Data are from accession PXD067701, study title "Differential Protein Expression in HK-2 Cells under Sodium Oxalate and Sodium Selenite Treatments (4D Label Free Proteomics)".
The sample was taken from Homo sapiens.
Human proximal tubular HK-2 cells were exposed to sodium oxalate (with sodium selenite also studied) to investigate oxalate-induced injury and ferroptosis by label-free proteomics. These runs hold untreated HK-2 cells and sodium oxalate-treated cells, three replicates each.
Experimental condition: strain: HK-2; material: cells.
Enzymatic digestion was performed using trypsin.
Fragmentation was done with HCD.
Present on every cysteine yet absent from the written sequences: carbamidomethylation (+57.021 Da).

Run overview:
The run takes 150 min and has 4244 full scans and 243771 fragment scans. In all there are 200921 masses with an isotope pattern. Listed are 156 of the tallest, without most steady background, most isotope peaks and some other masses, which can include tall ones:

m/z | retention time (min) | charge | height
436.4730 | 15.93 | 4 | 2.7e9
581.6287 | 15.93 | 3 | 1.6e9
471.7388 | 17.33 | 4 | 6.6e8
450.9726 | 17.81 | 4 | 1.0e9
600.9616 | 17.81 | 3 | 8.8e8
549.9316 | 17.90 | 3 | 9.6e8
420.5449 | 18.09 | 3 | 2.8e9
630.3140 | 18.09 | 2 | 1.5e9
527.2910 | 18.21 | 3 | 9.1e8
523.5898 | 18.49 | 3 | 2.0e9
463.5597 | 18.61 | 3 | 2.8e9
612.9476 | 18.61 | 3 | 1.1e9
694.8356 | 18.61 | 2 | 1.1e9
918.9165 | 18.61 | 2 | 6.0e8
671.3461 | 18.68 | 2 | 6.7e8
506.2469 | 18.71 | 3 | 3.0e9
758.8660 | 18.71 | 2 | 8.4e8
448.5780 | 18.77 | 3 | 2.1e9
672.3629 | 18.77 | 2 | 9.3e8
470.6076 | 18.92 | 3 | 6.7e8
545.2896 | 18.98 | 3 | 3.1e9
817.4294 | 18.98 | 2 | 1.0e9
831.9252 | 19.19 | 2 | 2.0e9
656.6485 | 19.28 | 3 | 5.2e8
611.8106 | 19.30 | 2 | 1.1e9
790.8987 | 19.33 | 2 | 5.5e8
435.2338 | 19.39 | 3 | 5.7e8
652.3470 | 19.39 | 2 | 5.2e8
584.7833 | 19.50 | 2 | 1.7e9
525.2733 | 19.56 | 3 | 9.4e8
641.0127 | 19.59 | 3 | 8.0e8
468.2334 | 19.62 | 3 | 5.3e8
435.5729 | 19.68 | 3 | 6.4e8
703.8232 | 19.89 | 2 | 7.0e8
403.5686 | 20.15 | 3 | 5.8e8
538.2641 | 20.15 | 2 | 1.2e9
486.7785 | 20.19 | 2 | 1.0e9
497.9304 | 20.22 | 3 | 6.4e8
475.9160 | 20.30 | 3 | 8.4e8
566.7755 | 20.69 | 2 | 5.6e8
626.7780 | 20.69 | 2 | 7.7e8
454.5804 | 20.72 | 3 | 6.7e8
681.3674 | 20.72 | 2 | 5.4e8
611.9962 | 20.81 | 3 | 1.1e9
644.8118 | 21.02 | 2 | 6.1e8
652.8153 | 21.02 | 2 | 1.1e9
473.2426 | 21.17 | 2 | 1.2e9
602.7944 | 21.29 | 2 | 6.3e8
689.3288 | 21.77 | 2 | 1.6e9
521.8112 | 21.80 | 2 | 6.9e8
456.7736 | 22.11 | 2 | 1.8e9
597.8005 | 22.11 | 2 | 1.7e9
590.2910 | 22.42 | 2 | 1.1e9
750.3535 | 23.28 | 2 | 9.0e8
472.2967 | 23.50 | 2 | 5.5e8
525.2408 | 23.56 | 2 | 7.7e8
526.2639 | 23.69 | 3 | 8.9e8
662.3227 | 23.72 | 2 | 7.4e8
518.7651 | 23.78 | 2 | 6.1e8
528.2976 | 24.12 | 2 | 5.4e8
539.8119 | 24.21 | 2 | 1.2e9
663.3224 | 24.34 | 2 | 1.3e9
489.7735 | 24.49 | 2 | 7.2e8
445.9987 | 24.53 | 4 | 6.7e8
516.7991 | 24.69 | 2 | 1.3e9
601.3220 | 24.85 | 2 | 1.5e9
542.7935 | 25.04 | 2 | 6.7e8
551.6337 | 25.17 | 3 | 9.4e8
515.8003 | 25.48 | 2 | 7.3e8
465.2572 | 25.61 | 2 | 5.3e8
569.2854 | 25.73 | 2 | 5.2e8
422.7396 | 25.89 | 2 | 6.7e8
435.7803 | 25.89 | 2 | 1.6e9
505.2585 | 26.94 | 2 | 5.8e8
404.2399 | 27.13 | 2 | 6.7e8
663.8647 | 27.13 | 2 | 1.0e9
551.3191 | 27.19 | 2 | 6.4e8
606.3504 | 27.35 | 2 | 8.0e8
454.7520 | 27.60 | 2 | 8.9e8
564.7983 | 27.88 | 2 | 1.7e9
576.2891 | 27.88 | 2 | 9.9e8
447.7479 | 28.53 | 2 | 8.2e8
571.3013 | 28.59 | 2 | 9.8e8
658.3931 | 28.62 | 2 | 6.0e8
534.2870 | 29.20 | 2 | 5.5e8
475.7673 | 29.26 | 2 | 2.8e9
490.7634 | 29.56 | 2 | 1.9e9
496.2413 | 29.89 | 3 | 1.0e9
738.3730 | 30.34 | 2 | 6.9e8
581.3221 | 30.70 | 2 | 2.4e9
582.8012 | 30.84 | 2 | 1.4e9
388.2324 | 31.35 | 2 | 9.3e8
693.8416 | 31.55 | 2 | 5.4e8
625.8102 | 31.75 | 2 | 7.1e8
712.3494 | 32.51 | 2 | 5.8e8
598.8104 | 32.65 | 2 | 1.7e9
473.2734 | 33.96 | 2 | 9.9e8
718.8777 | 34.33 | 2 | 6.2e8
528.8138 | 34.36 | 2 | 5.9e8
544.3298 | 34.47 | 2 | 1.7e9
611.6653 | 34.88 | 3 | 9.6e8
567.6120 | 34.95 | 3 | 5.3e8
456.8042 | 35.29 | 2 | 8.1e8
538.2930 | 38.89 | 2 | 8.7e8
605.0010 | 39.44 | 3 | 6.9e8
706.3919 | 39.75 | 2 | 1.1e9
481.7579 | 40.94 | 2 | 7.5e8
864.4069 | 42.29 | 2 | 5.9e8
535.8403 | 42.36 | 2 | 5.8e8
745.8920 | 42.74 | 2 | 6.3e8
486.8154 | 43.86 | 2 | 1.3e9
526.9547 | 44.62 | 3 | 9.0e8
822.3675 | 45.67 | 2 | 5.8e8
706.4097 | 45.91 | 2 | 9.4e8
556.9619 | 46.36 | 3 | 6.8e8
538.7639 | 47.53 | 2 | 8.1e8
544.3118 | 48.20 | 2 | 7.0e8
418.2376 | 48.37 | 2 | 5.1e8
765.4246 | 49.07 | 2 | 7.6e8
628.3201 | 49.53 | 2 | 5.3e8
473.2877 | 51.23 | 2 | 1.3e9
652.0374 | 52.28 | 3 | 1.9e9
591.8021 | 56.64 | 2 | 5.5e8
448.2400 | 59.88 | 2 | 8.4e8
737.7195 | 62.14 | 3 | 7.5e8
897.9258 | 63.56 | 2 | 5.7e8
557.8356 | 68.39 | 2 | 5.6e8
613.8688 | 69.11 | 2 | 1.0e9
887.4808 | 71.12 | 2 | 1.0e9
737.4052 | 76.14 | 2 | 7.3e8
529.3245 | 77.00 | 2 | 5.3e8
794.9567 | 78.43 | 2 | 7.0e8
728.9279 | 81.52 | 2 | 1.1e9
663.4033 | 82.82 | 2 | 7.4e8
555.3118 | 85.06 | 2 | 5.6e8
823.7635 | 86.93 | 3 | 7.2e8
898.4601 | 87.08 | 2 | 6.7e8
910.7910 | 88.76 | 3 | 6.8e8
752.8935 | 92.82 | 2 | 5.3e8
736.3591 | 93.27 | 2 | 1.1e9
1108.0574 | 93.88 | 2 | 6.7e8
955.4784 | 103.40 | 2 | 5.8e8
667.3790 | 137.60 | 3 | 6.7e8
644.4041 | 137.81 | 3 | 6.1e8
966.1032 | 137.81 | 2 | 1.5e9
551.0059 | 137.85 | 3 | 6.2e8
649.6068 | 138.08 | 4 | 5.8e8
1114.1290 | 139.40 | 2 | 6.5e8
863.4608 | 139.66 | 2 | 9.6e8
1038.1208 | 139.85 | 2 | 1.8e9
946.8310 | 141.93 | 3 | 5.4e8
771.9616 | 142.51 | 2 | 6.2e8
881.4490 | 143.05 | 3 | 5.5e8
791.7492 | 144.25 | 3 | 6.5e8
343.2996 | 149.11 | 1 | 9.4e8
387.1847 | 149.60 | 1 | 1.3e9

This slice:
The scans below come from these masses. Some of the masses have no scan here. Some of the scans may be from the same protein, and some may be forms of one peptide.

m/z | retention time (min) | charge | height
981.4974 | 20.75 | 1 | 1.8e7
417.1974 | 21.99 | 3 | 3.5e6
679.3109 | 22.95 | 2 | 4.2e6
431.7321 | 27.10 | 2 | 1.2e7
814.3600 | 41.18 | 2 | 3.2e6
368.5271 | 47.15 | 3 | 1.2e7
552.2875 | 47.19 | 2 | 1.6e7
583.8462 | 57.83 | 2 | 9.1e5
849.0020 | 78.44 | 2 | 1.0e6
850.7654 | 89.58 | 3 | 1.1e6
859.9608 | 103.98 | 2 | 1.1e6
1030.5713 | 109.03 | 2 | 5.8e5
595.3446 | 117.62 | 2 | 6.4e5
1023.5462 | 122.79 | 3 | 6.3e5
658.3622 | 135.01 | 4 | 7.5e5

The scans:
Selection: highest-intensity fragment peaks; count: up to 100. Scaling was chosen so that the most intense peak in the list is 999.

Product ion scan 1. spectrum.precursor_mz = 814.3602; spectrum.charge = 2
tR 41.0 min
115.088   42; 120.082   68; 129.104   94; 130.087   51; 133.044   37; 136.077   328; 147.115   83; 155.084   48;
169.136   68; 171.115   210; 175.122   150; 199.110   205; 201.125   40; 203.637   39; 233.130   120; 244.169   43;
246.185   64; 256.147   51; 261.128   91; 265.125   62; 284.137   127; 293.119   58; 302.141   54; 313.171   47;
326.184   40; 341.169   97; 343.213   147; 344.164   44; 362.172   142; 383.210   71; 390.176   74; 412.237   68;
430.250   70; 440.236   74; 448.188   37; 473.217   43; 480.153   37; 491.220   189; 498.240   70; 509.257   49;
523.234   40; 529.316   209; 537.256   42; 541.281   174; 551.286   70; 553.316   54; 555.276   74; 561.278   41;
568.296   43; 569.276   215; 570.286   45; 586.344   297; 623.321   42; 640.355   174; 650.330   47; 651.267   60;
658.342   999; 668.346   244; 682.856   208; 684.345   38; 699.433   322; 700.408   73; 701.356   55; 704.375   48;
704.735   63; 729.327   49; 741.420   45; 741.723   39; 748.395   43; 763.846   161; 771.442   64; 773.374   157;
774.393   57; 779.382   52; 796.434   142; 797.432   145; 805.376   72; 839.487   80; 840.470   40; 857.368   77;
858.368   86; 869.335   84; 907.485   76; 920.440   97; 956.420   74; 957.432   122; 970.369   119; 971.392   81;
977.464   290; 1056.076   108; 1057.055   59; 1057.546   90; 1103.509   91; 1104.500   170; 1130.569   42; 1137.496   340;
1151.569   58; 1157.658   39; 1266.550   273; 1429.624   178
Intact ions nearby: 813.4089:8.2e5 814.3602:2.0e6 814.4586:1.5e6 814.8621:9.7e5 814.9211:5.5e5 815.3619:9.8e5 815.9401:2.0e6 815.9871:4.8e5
Top hit: TPYECGFDPMSPAR [almost certain, 99%]
From: NADH-ubiquinone oxidoreductase chain 3 (MT-ND3, P03897)
Fragment assignments:
- y(1) +R, 175.122
- y(3) +PA, 343.213
- y(4) +S, 430.250
- y(6) +PM, 658.342
- y(7) +D, 773.374
- y(8) +F, 920.440
- y(9) +G, 977.464
- y(10) +C, 1137.496
- y(11) +E, 1266.550
- b(2) +TP, 199.110
- b(3) +Y, 362.172
- b(4) +E, 491.220
- b(8), 970.369
- y(3)-NH3, 326.184
- y(4)-H2O, 412.237
- b(3)-H2O, 344.164
- a(2), 171.115
- imm F, 120.082
- imm C(cam), 133.044
- imm Y, 136.077

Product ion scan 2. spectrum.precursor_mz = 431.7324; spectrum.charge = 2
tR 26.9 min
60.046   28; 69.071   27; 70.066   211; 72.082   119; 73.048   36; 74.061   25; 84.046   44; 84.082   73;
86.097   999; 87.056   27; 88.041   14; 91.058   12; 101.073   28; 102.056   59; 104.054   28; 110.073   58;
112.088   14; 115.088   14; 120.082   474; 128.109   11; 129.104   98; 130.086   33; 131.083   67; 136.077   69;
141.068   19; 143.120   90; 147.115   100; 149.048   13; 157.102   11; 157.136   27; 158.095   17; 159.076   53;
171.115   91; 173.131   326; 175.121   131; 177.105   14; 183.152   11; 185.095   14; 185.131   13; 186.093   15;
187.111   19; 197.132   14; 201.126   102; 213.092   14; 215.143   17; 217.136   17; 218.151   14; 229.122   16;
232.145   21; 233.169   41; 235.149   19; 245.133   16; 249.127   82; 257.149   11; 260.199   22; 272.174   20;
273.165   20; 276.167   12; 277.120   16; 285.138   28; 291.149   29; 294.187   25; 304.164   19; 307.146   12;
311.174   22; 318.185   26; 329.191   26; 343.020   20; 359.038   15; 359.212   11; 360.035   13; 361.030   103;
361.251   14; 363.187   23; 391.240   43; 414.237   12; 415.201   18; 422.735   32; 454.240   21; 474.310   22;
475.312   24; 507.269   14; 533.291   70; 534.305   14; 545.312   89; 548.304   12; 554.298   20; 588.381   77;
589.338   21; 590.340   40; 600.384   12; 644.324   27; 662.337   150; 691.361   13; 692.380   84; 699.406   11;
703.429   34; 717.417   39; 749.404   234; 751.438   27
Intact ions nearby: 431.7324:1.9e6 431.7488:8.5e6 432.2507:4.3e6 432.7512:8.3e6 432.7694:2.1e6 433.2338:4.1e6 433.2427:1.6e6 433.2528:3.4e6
Top hit: SIEGLMGR [about even, 55%]
From: Nuclear receptor corepressor 2 (NCOR2, Q9Y618), if the peptide is right
Fragment assignments:
- y(1) +R, 175.121
- y(2) +G, 232.145
- y(3) +M, 363.187
- y(5) +GL, 533.291
- y(6) +E, 662.337
- b(2) +SI, 201.126
- y(1)-NH3, 158.095
- y(6)-H2O, 644.324
- a(1), 60.046
- a(2), 173.131
- imm E-H2O, 84.046
- imm L/I, 86.097
- imm E, 102.056
- imm M, 104.054
- imm R-NH3, 112.088

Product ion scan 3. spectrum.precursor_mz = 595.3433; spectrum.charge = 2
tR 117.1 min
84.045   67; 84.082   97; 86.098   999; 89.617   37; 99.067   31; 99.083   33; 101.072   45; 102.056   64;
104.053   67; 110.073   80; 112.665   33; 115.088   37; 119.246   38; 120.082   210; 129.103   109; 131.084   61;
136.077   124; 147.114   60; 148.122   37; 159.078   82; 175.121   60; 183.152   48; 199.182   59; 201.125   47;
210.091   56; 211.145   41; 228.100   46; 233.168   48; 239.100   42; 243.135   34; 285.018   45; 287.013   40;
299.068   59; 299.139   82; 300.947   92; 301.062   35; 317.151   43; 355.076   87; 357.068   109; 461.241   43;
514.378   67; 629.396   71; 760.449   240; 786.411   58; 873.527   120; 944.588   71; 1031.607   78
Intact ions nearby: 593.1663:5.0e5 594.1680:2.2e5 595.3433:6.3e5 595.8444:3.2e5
Top hit: GTSAIMDLLLR [more likely than not, 75%]; or GTSALMDLLLR [less likely, 20%]
The sequence fits with Ile and with Leu.
From: Serine/threonine-protein phosphatase 6 regulatory subunit 1 (PPP6R1, Q9UPN7) (or a close relative)
Fragment assignments (first sequence):
- y(1) +R, 175.121
- y(4) +LLL, 514.378
- y(6) +MD, 760.449
- y(7) +I, 873.527
- y(9) +SA, 1031.607
- b(2) +GT, 159.078
- b(4) +SA, 317.151
- b(3)-H2O, 228.100
- b(4)-H2O, 299.139
- a(2), 131.084
- imm L/I, 86.098
- imm M, 104.053

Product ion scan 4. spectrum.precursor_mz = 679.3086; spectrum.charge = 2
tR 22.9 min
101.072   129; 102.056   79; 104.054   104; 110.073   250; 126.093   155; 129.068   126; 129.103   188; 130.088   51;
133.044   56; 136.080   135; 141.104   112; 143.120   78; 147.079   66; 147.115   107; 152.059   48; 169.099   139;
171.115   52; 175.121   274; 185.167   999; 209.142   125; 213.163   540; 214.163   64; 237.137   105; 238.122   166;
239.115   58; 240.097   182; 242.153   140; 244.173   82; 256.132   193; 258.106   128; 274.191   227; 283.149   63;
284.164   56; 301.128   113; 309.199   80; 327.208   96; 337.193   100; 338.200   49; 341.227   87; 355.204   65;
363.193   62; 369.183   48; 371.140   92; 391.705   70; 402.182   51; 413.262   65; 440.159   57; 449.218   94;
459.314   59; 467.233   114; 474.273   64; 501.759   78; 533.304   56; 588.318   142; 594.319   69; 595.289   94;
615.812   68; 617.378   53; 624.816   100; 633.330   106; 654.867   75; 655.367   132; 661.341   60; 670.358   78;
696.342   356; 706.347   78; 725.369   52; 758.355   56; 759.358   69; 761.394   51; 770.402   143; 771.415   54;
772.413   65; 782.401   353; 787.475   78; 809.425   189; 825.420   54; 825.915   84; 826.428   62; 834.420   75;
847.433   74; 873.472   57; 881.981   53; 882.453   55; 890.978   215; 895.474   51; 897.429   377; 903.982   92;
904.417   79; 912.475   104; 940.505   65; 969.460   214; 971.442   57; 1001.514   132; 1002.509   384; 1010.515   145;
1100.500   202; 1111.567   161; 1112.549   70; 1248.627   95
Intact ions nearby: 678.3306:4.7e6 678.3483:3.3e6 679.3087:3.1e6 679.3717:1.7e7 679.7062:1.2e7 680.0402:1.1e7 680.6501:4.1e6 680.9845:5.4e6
Top hit: EQMCITQYER [almost certain, 99%]
From: Major prion protein (PRNP, P04156)
Fragment assignments:
- y(1) +R, 175.121
- y(3) +YE, 467.233
- y(4) +Q, 595.289
- y(5) +T, 696.342
- y(6) +I, 809.425
- y(7) +C, 969.460
- y(8) +M, 1100.500
- y(3)-H2O, 449.218
- b(2)-H2O, 240.097
- b(3)-H2O, 371.140
- a(1), 102.056
- imm Q, 101.072
- imm M, 104.054
- imm C(cam), 133.044
- imm Y, 136.080

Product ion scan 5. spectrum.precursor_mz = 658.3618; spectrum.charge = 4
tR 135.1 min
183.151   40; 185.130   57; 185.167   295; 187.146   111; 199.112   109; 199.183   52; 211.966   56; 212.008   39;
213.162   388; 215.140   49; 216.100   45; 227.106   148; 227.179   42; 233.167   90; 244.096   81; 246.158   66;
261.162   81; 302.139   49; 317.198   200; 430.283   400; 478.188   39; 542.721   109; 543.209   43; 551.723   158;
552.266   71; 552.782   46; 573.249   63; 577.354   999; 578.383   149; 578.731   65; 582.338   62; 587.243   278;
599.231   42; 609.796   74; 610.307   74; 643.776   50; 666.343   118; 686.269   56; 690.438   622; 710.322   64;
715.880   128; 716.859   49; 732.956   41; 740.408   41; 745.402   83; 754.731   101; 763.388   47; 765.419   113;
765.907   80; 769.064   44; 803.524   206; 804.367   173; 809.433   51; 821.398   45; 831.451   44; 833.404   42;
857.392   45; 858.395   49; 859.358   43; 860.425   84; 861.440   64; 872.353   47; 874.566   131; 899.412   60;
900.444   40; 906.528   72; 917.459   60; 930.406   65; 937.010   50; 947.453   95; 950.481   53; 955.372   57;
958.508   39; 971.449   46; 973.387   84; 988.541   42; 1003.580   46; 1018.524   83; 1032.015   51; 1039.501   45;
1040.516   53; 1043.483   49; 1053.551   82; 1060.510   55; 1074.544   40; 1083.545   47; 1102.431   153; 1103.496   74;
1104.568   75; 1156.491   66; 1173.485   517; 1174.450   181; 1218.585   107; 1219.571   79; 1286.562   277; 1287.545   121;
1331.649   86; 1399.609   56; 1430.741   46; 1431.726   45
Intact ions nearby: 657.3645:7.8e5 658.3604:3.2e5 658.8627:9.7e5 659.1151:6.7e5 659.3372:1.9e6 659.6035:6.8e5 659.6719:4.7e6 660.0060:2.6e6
Top hit: VLLPEYGGTK[Carbamyl]VVLDDKDYFLFR [more likely than not, 70%]
From: 10 kDa heat shock protein, mitochondrial (HSPE1, P61604), if the peptide is right
Fragment assignments:
- y(4), 582.338
- y(5) +Y, 745.402
- y(6) +D, 860.425
- y(7) +K, 988.541
- y(9) +DD, 1218.585
- y(9)++, 609.796
- y(10) +L, 1331.649
- y(10)++, 666.343
- y(11) +V, 1430.741
- y(11)++, 715.880
- y(12)++ +V, 765.419
- y(16)++, 958.508
- y(18)++ +EY, 1104.568
- y(19)+++ +P, 769.064
- b(2) +VL, 213.162
- a(2), 185.167

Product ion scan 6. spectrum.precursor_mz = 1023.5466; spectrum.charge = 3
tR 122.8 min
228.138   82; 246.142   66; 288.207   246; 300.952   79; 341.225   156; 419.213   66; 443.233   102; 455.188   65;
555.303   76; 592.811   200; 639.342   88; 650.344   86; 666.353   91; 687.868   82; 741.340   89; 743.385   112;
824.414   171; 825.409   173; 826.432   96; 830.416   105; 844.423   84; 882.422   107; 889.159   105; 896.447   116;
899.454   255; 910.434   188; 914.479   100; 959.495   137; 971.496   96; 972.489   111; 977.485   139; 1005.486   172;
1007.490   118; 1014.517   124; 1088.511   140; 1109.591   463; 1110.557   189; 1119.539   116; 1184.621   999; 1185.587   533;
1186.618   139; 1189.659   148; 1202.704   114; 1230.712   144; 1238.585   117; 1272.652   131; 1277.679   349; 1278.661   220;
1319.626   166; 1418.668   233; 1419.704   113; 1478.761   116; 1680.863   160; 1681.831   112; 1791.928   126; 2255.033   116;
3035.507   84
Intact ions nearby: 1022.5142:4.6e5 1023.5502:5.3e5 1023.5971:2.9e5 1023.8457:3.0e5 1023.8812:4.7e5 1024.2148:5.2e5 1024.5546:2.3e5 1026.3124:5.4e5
Top hit: HHPQQLSAPLPAPLYSFPGASCPVLDLR [highly likely, 90%]
From: Nuclear receptor corepressor 2 (NCOR2, Q9Y618)
Fragment assignments:
- y(2) +LR, 288.207
- y(8), 959.495
- y(11) +PGA, 1184.621
- y(11)++, 592.811
- y(12)++ +F, 666.353
- y(16), 1791.928
- y(16)++, 896.447
- b(8), 899.454
- b(10) +PL, 1109.591
- b(10)++, 555.303
- b(12) +PA, 1277.679
- b(12)++, 639.342
- b(13)++ +P, 687.868
- y(18)-H2O++, 971.496
- b(8)-NH3, 882.422

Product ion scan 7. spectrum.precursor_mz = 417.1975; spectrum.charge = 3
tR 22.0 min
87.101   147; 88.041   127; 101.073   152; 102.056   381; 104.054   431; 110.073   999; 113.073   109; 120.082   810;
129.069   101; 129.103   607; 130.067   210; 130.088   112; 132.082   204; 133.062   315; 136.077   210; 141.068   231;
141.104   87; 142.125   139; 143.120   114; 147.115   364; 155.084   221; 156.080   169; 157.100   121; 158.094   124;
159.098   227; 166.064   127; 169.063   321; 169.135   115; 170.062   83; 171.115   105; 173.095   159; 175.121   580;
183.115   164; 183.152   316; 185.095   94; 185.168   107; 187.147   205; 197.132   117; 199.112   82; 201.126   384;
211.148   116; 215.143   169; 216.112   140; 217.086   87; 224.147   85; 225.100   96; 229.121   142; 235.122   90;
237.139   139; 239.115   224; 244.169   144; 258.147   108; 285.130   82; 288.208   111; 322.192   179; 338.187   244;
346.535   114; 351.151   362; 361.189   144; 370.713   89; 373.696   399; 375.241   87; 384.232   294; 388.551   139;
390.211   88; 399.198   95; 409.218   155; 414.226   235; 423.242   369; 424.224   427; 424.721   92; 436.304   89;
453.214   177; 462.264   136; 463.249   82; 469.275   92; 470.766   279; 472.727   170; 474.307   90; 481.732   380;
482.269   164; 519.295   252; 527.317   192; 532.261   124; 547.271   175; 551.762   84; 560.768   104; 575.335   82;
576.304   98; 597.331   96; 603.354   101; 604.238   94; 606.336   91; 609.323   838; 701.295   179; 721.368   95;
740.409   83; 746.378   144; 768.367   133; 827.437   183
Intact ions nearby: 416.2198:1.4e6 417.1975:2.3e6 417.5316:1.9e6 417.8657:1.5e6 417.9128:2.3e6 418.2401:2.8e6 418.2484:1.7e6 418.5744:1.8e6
Top hit: EGTDTHWTFR [almost certain, 99%]
From: Long-chain fatty acid transport protein 4 (SLC27A4, Q6P1M0)
Fragment assignments:
- y(1) +R, 175.121
- y(2) +F, 322.192
- y(3) +T, 423.242
- y(4) +W, 609.323
- y(5) +H, 746.378
- y(5)++, 373.696
- y(6)++ +T, 424.224
- y(7)++ +D, 481.732
- y(8)++ +T, 532.261
- y(9)++ +G, 560.768
- y(1)-NH3, 158.094
- y(7)-H2O++, 472.727
- y(9)-H2O++, 551.762
- b(2)-H2O, 169.063
- a(1), 102.056
- imm D, 88.041
- imm H, 110.073
- imm F, 120.082

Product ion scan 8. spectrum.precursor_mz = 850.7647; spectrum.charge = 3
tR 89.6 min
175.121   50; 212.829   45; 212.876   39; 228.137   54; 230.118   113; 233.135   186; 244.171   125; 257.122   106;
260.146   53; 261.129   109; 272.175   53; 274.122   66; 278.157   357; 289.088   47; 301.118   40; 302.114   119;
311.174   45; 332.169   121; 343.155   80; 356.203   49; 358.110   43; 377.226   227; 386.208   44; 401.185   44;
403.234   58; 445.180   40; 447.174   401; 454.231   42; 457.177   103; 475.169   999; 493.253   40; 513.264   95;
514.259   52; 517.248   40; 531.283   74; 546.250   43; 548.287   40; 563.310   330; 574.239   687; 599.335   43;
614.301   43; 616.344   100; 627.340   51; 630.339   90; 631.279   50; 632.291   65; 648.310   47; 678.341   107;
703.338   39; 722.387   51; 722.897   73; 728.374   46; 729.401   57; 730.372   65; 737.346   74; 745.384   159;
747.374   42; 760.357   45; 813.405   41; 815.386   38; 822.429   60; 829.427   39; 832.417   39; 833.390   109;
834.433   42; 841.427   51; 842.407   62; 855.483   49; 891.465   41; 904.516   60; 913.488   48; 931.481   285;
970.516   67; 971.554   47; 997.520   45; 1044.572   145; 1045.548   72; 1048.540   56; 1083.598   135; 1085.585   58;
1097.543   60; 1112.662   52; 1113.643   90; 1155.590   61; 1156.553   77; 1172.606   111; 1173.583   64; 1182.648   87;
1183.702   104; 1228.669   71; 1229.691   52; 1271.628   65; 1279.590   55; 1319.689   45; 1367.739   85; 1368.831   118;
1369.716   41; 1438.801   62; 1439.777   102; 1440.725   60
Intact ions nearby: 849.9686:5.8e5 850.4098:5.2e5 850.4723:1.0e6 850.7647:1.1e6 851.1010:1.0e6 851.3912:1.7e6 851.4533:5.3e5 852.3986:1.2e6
Top hit: EGNYLAVGTSSAEVQLWDVQQQK [highly likely, 90%]
From: Cell division cycle protein 20 homolog (CDC20, Q12834)
Fragment assignments:
- y(3) +QQK, 403.234
- y(4) +Q, 531.283
- y(6) +DV, 745.384
- y(7) +W, 931.481
- y(8) +L, 1044.572
- y(9) +Q, 1172.606
- b(3) +EGN, 301.118
- b(6) +YLA, 648.310
- b(7) +V, 747.374
- b(13), 1279.590
- y(3)-NH3, 386.208
- y(4)-NH3, 514.259
- y(6)-NH3, 728.374
- y(9)-NH3, 1155.590
- y(10)-H2O++, 627.340
- y(21)-H2O++, 1173.583
- b(6)-NH3, 631.279

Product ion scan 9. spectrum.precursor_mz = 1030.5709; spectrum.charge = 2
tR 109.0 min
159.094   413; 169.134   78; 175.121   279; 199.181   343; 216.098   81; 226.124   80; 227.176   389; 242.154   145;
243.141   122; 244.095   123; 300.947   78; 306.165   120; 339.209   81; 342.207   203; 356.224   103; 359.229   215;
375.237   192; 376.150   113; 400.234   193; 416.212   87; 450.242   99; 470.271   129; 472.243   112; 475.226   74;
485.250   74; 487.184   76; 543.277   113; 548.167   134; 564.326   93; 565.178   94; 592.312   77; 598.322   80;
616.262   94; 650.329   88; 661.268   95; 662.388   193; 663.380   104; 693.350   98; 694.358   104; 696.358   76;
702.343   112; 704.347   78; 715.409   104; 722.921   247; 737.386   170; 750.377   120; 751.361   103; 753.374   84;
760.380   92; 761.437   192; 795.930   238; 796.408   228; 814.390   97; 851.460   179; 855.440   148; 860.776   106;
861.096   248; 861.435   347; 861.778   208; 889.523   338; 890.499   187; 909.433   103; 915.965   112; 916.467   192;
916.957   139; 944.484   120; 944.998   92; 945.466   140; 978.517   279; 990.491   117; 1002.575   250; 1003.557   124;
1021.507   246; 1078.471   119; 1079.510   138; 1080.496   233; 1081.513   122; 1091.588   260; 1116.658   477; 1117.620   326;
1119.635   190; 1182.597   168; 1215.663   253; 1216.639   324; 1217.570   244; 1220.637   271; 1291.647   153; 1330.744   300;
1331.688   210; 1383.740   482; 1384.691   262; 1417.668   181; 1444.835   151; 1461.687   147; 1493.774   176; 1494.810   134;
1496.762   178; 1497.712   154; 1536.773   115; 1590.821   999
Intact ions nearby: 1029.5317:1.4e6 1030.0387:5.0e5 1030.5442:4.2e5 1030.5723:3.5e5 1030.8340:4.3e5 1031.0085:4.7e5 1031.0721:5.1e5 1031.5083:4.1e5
Top hit: ILDQPYDVNLQVTSVLSR [almost certain, 99%]
From: FHF complex subunit HOOK interacting protein 2A (FHIP2A, Q5W0V3)
Fragment assignments:
- y(1) +R, 175.121
- y(3) +LS, 375.237
- y(6) +TSV, 662.388
- y(7) +V, 761.437
- y(8) +Q, 889.523
- y(9) +L, 1002.575
- y(10) +N, 1116.658
- y(12) +DV, 1330.744
- y(13) +Y, 1493.774
- y(14) +P, 1590.821
- y(14)++, 795.930
- b(2) +IL, 227.176
- b(3) +D, 342.207
- b(4) +Q, 470.271
- b(8), 944.484
- y(15)-NH3++, 851.460
- a(2), 199.181
- internal PYD, 376.150

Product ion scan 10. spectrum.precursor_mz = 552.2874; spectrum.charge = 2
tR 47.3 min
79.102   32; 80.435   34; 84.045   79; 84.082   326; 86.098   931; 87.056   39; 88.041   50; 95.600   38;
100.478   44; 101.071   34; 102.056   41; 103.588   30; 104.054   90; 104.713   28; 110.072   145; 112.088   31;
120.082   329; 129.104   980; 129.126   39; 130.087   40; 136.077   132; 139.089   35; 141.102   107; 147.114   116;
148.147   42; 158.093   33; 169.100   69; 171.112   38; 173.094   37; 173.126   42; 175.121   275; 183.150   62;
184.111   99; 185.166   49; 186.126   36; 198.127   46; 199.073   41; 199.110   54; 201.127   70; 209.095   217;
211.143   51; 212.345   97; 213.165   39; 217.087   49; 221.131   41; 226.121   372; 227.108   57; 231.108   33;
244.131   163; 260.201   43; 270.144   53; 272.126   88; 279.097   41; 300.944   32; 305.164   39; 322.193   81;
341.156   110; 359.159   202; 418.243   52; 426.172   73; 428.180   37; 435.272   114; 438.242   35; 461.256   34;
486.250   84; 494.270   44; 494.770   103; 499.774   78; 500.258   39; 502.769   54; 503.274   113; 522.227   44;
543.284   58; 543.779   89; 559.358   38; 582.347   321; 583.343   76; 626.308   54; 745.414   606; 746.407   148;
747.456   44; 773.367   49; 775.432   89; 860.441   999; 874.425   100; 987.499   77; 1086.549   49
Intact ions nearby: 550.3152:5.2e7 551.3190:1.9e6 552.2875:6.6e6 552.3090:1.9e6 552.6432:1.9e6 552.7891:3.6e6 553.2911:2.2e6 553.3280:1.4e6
Top hit: DKDYFLFR [almost certain, 99%]
From: 10 kDa heat shock protein, mitochondrial (HSPE1, P61604)
Fragment assignments:
- y(1) +R, 175.121
- y(2) +F, 322.193
- y(3) +L, 435.272
- y(4) +F, 582.347
- y(5) +Y, 745.414
- y(6) +D, 860.441
- y(7)++ +K, 494.770
- b(2) +DK, 244.131
- b(3) +D, 359.159
- b(4) +Y, 522.227
- y(1)-NH3, 158.093
- y(2)-NH3, 305.164
- y(3)-NH3, 418.243
- y(7)-NH3++, 486.250
- b(2)-H2O, 226.121
- b(2)-NH3, 227.108
- b(3)-H2O, 341.156
- a(1), 88.041
- p-H2O++, 543.284
- p-NH3++, 543.779
- internal DYF, 426.172
- imm K-NH3, 84.082
- imm L/I, 86.098
- imm R-NH3, 112.088
- imm F, 120.082
- imm Y, 136.077

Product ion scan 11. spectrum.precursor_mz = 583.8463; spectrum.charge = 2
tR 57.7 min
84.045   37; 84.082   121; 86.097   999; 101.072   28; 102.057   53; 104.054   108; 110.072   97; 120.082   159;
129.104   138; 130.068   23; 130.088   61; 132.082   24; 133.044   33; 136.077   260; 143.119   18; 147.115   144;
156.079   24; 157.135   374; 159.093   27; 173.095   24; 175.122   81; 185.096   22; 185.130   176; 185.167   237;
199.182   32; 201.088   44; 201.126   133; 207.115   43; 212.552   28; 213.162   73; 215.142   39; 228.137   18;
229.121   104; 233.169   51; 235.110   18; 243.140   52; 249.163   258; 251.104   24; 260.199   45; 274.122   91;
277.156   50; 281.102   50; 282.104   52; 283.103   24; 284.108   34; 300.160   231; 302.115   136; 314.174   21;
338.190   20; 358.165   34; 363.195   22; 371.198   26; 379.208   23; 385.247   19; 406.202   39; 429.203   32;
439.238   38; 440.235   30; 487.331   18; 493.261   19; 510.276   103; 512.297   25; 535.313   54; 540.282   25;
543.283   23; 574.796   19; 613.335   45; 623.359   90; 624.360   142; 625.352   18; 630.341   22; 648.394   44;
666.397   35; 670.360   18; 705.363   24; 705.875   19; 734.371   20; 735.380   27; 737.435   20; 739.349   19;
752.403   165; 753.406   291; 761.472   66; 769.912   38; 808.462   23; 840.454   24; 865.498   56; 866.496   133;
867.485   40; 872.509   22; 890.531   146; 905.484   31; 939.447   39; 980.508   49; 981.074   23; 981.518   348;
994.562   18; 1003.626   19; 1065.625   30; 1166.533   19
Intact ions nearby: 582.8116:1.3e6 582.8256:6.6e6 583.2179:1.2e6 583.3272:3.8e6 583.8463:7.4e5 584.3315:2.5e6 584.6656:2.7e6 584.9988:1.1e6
Top hit: YIEIITSSIK [highly likely, 85%]
From: Protein BRICK1 (BRK1, Q8WUW1)
Fragment assignments:
- y(1) +K, 147.115
- y(2) +I, 260.199
- y(5) +TSS, 535.313
- y(6) +I, 648.394
- y(7) +I, 761.472
- y(8) +E, 890.531
- y(9) +I, 1003.626
- b(2) +YI, 277.156
- b(3) +E, 406.202
- y(1)-H2O, 129.104
- y(1)-NH3, 130.088
- y(8)-H2O, 872.509
- a(2), 249.163
- imm E-H2O, 84.045
- imm K-NH3, 84.082
- imm L/I, 86.097
- imm E, 102.057
- imm Y, 136.077

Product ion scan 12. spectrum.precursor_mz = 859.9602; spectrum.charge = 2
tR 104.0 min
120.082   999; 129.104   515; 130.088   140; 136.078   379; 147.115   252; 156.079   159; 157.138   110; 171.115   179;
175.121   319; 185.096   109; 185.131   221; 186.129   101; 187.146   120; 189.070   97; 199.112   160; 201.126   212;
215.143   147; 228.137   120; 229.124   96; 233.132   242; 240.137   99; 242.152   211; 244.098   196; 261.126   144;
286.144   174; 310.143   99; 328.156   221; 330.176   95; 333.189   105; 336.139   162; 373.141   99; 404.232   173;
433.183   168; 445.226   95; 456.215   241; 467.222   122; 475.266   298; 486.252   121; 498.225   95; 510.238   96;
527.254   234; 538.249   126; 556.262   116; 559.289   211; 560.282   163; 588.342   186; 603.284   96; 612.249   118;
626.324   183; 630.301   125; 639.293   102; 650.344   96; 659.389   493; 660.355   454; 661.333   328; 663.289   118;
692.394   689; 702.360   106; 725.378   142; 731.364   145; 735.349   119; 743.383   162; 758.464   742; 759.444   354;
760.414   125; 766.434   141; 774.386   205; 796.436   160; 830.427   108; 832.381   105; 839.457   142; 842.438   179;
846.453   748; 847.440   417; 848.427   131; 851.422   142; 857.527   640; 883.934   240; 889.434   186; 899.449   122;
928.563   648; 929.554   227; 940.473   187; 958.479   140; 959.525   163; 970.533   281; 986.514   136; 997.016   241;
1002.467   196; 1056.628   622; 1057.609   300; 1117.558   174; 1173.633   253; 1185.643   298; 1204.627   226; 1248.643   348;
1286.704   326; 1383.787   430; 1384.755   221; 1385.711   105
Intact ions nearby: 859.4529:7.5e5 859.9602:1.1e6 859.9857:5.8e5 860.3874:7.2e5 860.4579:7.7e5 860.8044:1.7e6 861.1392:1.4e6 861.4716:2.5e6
Top hit: MGFPTEQAVVALAATGR [almost certain, 99%]
From: Rhomboid domain-containing protein 3 (RHBDD3, Q9Y3P4)
Fragment assignments:
- y(1) +R, 175.121
- y(3) +TG, 333.189
- y(4) +A, 404.232
- y(5) +A, 475.266
- y(6) +L, 588.342
- y(7) +A, 659.389
- y(8) +V, 758.464
- y(9) +V, 857.527
- y(10) +A, 928.563
- y(11) +Q, 1056.628
- y(12) +E, 1185.643
- y(13) +T, 1286.704
- y(14) +P, 1383.787
- y(14)++, 692.394
- b(2) +MG, 189.070
- b(3) +F, 336.139
- b(4) +P, 433.183
- b(6) +TE, 663.289
- p-NH3++, 851.422
- internal PTE-H2O, 310.143
- internal PTE, 328.156
- internal PTEQ, 456.215
- imm F, 120.082

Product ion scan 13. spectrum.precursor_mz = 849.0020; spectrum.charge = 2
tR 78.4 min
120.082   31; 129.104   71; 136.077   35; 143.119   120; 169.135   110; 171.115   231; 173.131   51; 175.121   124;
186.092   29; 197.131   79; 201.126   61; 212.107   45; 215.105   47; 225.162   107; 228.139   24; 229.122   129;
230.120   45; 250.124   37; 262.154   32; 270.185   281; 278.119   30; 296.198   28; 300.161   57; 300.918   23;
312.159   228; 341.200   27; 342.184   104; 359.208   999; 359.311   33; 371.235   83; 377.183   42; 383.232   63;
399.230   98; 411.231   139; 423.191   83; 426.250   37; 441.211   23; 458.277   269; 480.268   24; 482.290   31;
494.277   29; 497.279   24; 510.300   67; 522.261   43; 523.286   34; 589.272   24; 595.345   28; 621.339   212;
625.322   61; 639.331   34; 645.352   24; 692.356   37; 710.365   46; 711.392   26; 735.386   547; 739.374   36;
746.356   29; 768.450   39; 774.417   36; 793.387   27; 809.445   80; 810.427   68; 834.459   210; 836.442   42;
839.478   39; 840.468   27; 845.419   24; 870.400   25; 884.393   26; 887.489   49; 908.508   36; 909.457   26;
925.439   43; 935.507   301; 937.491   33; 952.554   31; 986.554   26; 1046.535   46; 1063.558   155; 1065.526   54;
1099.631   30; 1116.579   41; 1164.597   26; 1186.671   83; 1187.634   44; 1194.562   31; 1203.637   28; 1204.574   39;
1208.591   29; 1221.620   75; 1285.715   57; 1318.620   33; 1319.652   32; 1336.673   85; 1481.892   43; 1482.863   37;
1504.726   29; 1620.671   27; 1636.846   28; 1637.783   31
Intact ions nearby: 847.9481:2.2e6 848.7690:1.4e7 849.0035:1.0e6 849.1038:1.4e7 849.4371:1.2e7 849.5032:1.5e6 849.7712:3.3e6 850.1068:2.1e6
Top hit: SKPVVSFIAGLTAPPGR [more likely than not, 65%]
From: Succinate--CoA ligase [ADP/GDP-forming] subunit alpha, mitochondrial (SUCLG1, P53597), if the peptide is right
Fragment assignments:
- y(1) +R, 175.121
- y(4) +PPG, 426.250
- y(5) +A, 497.279
- y(8) +GLT, 768.450
- y(9) +A, 839.478
- y(10) +I, 952.554
- y(12) +SF, 1186.671
- y(13) +V, 1285.715
- b(10), 986.554
- b(11) +L, 1099.631
- y(9)-H2O++, 411.231
- p-NH3++, 840.468
- imm F, 120.082

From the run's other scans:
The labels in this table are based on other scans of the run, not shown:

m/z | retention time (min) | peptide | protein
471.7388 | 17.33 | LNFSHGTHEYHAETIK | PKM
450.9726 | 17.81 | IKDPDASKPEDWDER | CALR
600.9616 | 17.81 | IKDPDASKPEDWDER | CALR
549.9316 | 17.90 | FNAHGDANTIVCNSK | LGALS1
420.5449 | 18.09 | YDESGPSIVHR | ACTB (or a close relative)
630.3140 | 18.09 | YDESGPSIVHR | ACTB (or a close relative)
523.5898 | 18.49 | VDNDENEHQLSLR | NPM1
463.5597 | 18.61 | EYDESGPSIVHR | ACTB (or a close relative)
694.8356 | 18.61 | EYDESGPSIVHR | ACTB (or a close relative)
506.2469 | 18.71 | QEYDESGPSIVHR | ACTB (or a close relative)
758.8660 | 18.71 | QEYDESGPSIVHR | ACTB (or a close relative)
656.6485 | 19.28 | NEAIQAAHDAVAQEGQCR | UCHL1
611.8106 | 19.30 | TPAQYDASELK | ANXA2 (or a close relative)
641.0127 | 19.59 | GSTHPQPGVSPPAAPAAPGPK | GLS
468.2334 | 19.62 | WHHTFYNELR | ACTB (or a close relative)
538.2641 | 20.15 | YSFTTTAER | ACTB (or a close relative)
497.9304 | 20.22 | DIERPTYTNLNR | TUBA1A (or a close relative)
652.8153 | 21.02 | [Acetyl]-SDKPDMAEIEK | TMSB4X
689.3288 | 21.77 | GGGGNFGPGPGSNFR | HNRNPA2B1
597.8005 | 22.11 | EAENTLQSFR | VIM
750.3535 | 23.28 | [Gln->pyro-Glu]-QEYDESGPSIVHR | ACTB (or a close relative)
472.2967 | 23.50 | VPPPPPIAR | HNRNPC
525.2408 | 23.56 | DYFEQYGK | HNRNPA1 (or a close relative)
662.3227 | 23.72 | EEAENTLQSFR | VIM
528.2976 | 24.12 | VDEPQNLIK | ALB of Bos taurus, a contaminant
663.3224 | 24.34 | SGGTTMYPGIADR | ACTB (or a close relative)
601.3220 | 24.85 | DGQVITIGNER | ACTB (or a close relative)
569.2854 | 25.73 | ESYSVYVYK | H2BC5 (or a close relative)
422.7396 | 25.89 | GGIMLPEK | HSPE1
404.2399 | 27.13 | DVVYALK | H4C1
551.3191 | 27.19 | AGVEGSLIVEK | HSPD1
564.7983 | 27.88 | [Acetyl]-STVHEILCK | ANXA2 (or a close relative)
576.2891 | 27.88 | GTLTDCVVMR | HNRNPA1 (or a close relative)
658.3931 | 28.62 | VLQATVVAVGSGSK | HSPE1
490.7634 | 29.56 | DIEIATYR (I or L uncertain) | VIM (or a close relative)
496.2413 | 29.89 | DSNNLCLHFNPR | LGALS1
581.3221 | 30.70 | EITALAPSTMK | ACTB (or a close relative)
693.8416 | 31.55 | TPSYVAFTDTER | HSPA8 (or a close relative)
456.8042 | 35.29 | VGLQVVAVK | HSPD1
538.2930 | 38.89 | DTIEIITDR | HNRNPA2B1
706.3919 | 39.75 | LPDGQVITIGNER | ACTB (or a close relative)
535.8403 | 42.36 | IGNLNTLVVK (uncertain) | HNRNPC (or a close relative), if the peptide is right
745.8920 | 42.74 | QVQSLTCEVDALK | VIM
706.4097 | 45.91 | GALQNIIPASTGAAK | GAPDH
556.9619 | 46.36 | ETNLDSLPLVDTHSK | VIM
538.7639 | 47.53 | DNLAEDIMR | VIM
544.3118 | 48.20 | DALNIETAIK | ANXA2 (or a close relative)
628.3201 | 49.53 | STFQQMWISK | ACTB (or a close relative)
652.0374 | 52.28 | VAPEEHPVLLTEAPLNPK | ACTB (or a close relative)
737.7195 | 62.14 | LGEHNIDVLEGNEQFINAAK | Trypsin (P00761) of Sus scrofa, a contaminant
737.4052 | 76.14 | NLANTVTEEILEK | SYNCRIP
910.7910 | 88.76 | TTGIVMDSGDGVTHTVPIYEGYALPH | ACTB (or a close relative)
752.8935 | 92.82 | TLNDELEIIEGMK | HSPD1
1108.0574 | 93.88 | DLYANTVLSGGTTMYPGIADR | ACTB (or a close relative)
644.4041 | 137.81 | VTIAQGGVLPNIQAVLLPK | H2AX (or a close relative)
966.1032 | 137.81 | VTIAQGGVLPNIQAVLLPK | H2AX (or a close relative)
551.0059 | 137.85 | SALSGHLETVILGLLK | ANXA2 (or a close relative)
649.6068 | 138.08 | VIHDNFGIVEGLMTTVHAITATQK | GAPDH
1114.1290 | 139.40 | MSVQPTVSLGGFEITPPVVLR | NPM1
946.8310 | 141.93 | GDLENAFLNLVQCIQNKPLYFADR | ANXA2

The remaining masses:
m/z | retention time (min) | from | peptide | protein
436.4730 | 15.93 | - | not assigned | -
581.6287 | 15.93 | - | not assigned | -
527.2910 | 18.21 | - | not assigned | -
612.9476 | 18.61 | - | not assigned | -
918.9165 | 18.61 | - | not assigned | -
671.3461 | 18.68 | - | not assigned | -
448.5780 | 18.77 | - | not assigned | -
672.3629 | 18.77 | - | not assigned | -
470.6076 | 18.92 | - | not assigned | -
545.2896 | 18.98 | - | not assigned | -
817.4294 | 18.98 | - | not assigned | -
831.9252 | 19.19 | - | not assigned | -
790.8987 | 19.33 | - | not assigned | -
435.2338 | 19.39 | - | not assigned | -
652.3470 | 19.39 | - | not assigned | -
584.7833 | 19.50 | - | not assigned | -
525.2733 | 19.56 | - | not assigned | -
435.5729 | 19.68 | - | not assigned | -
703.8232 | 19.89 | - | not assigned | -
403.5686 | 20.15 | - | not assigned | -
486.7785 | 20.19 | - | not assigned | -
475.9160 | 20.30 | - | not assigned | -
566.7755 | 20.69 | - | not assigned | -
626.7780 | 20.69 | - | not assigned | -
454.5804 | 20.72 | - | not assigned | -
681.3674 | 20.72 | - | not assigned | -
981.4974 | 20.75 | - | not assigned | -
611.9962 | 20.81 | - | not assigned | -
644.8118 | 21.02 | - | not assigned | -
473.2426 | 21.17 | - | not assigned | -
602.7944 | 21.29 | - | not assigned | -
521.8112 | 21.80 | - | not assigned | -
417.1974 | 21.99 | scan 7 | EGTDTHWTFR | SLC27A4
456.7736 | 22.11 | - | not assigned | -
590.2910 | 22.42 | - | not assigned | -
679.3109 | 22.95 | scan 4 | EQMCITQYER | PRNP
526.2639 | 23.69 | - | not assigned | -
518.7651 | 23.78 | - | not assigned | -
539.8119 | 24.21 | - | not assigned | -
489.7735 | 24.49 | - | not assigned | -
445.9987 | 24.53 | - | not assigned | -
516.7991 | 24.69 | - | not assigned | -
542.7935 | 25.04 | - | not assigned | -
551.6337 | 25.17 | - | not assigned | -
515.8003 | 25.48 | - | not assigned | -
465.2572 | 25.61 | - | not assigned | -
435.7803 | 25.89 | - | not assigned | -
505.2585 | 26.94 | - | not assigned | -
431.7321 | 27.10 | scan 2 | SIEGLMGR (uncertain) | NCOR2, if the peptide is right
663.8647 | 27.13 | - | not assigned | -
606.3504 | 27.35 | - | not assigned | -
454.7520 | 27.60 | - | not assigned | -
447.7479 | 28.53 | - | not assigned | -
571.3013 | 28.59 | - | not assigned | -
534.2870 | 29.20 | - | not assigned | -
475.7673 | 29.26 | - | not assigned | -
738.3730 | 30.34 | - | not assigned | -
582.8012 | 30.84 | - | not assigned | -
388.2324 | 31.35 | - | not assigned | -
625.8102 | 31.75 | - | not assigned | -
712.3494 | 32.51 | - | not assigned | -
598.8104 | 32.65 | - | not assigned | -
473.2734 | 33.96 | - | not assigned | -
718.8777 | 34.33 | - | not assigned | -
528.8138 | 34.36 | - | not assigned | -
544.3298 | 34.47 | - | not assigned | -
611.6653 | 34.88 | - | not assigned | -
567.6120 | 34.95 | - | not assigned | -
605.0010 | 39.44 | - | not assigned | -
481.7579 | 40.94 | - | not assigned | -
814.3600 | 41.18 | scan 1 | TPYECGFDPMSPAR | MT-ND3
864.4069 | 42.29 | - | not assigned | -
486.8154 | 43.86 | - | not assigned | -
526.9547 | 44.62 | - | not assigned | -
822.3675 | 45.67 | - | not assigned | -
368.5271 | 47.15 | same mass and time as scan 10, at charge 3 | DKDYFLFR | HSPE1
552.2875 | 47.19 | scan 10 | DKDYFLFR | HSPE1
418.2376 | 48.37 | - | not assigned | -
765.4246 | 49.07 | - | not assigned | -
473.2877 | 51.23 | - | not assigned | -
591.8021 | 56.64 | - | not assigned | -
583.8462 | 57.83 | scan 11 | YIEIITSSIK | BRK1
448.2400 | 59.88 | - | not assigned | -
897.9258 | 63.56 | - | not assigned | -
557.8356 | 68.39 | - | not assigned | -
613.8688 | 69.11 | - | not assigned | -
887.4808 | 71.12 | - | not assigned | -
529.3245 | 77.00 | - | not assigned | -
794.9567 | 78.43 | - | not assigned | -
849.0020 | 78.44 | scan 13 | SKPVVSFIAGLTAPPGR (uncertain) | SUCLG1, if the peptide is right
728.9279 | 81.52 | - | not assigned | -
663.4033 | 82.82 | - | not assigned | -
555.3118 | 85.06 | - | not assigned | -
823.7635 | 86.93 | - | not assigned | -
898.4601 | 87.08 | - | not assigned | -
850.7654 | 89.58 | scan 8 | EGNYLAVGTSSAEVQLWDVQQQK | CDC20
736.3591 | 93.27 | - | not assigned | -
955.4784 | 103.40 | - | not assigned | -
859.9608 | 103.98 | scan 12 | MGFPTEQAVVALAATGR | RHBDD3
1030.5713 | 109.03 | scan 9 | ILDQPYDVNLQVTSVLSR | FHIP2A
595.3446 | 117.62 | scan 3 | GTSAIMDLLLR (I or L uncertain) | PPP6R1 (or a close relative)
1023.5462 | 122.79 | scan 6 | HHPQQLSAPLPAPLYSFPGASCPVLDLR | NCOR2
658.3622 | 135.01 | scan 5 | VLLPEYGGTK[Carbamyl]VVLDDKDYFLFR (uncertain) | HSPE1, if the peptide is right
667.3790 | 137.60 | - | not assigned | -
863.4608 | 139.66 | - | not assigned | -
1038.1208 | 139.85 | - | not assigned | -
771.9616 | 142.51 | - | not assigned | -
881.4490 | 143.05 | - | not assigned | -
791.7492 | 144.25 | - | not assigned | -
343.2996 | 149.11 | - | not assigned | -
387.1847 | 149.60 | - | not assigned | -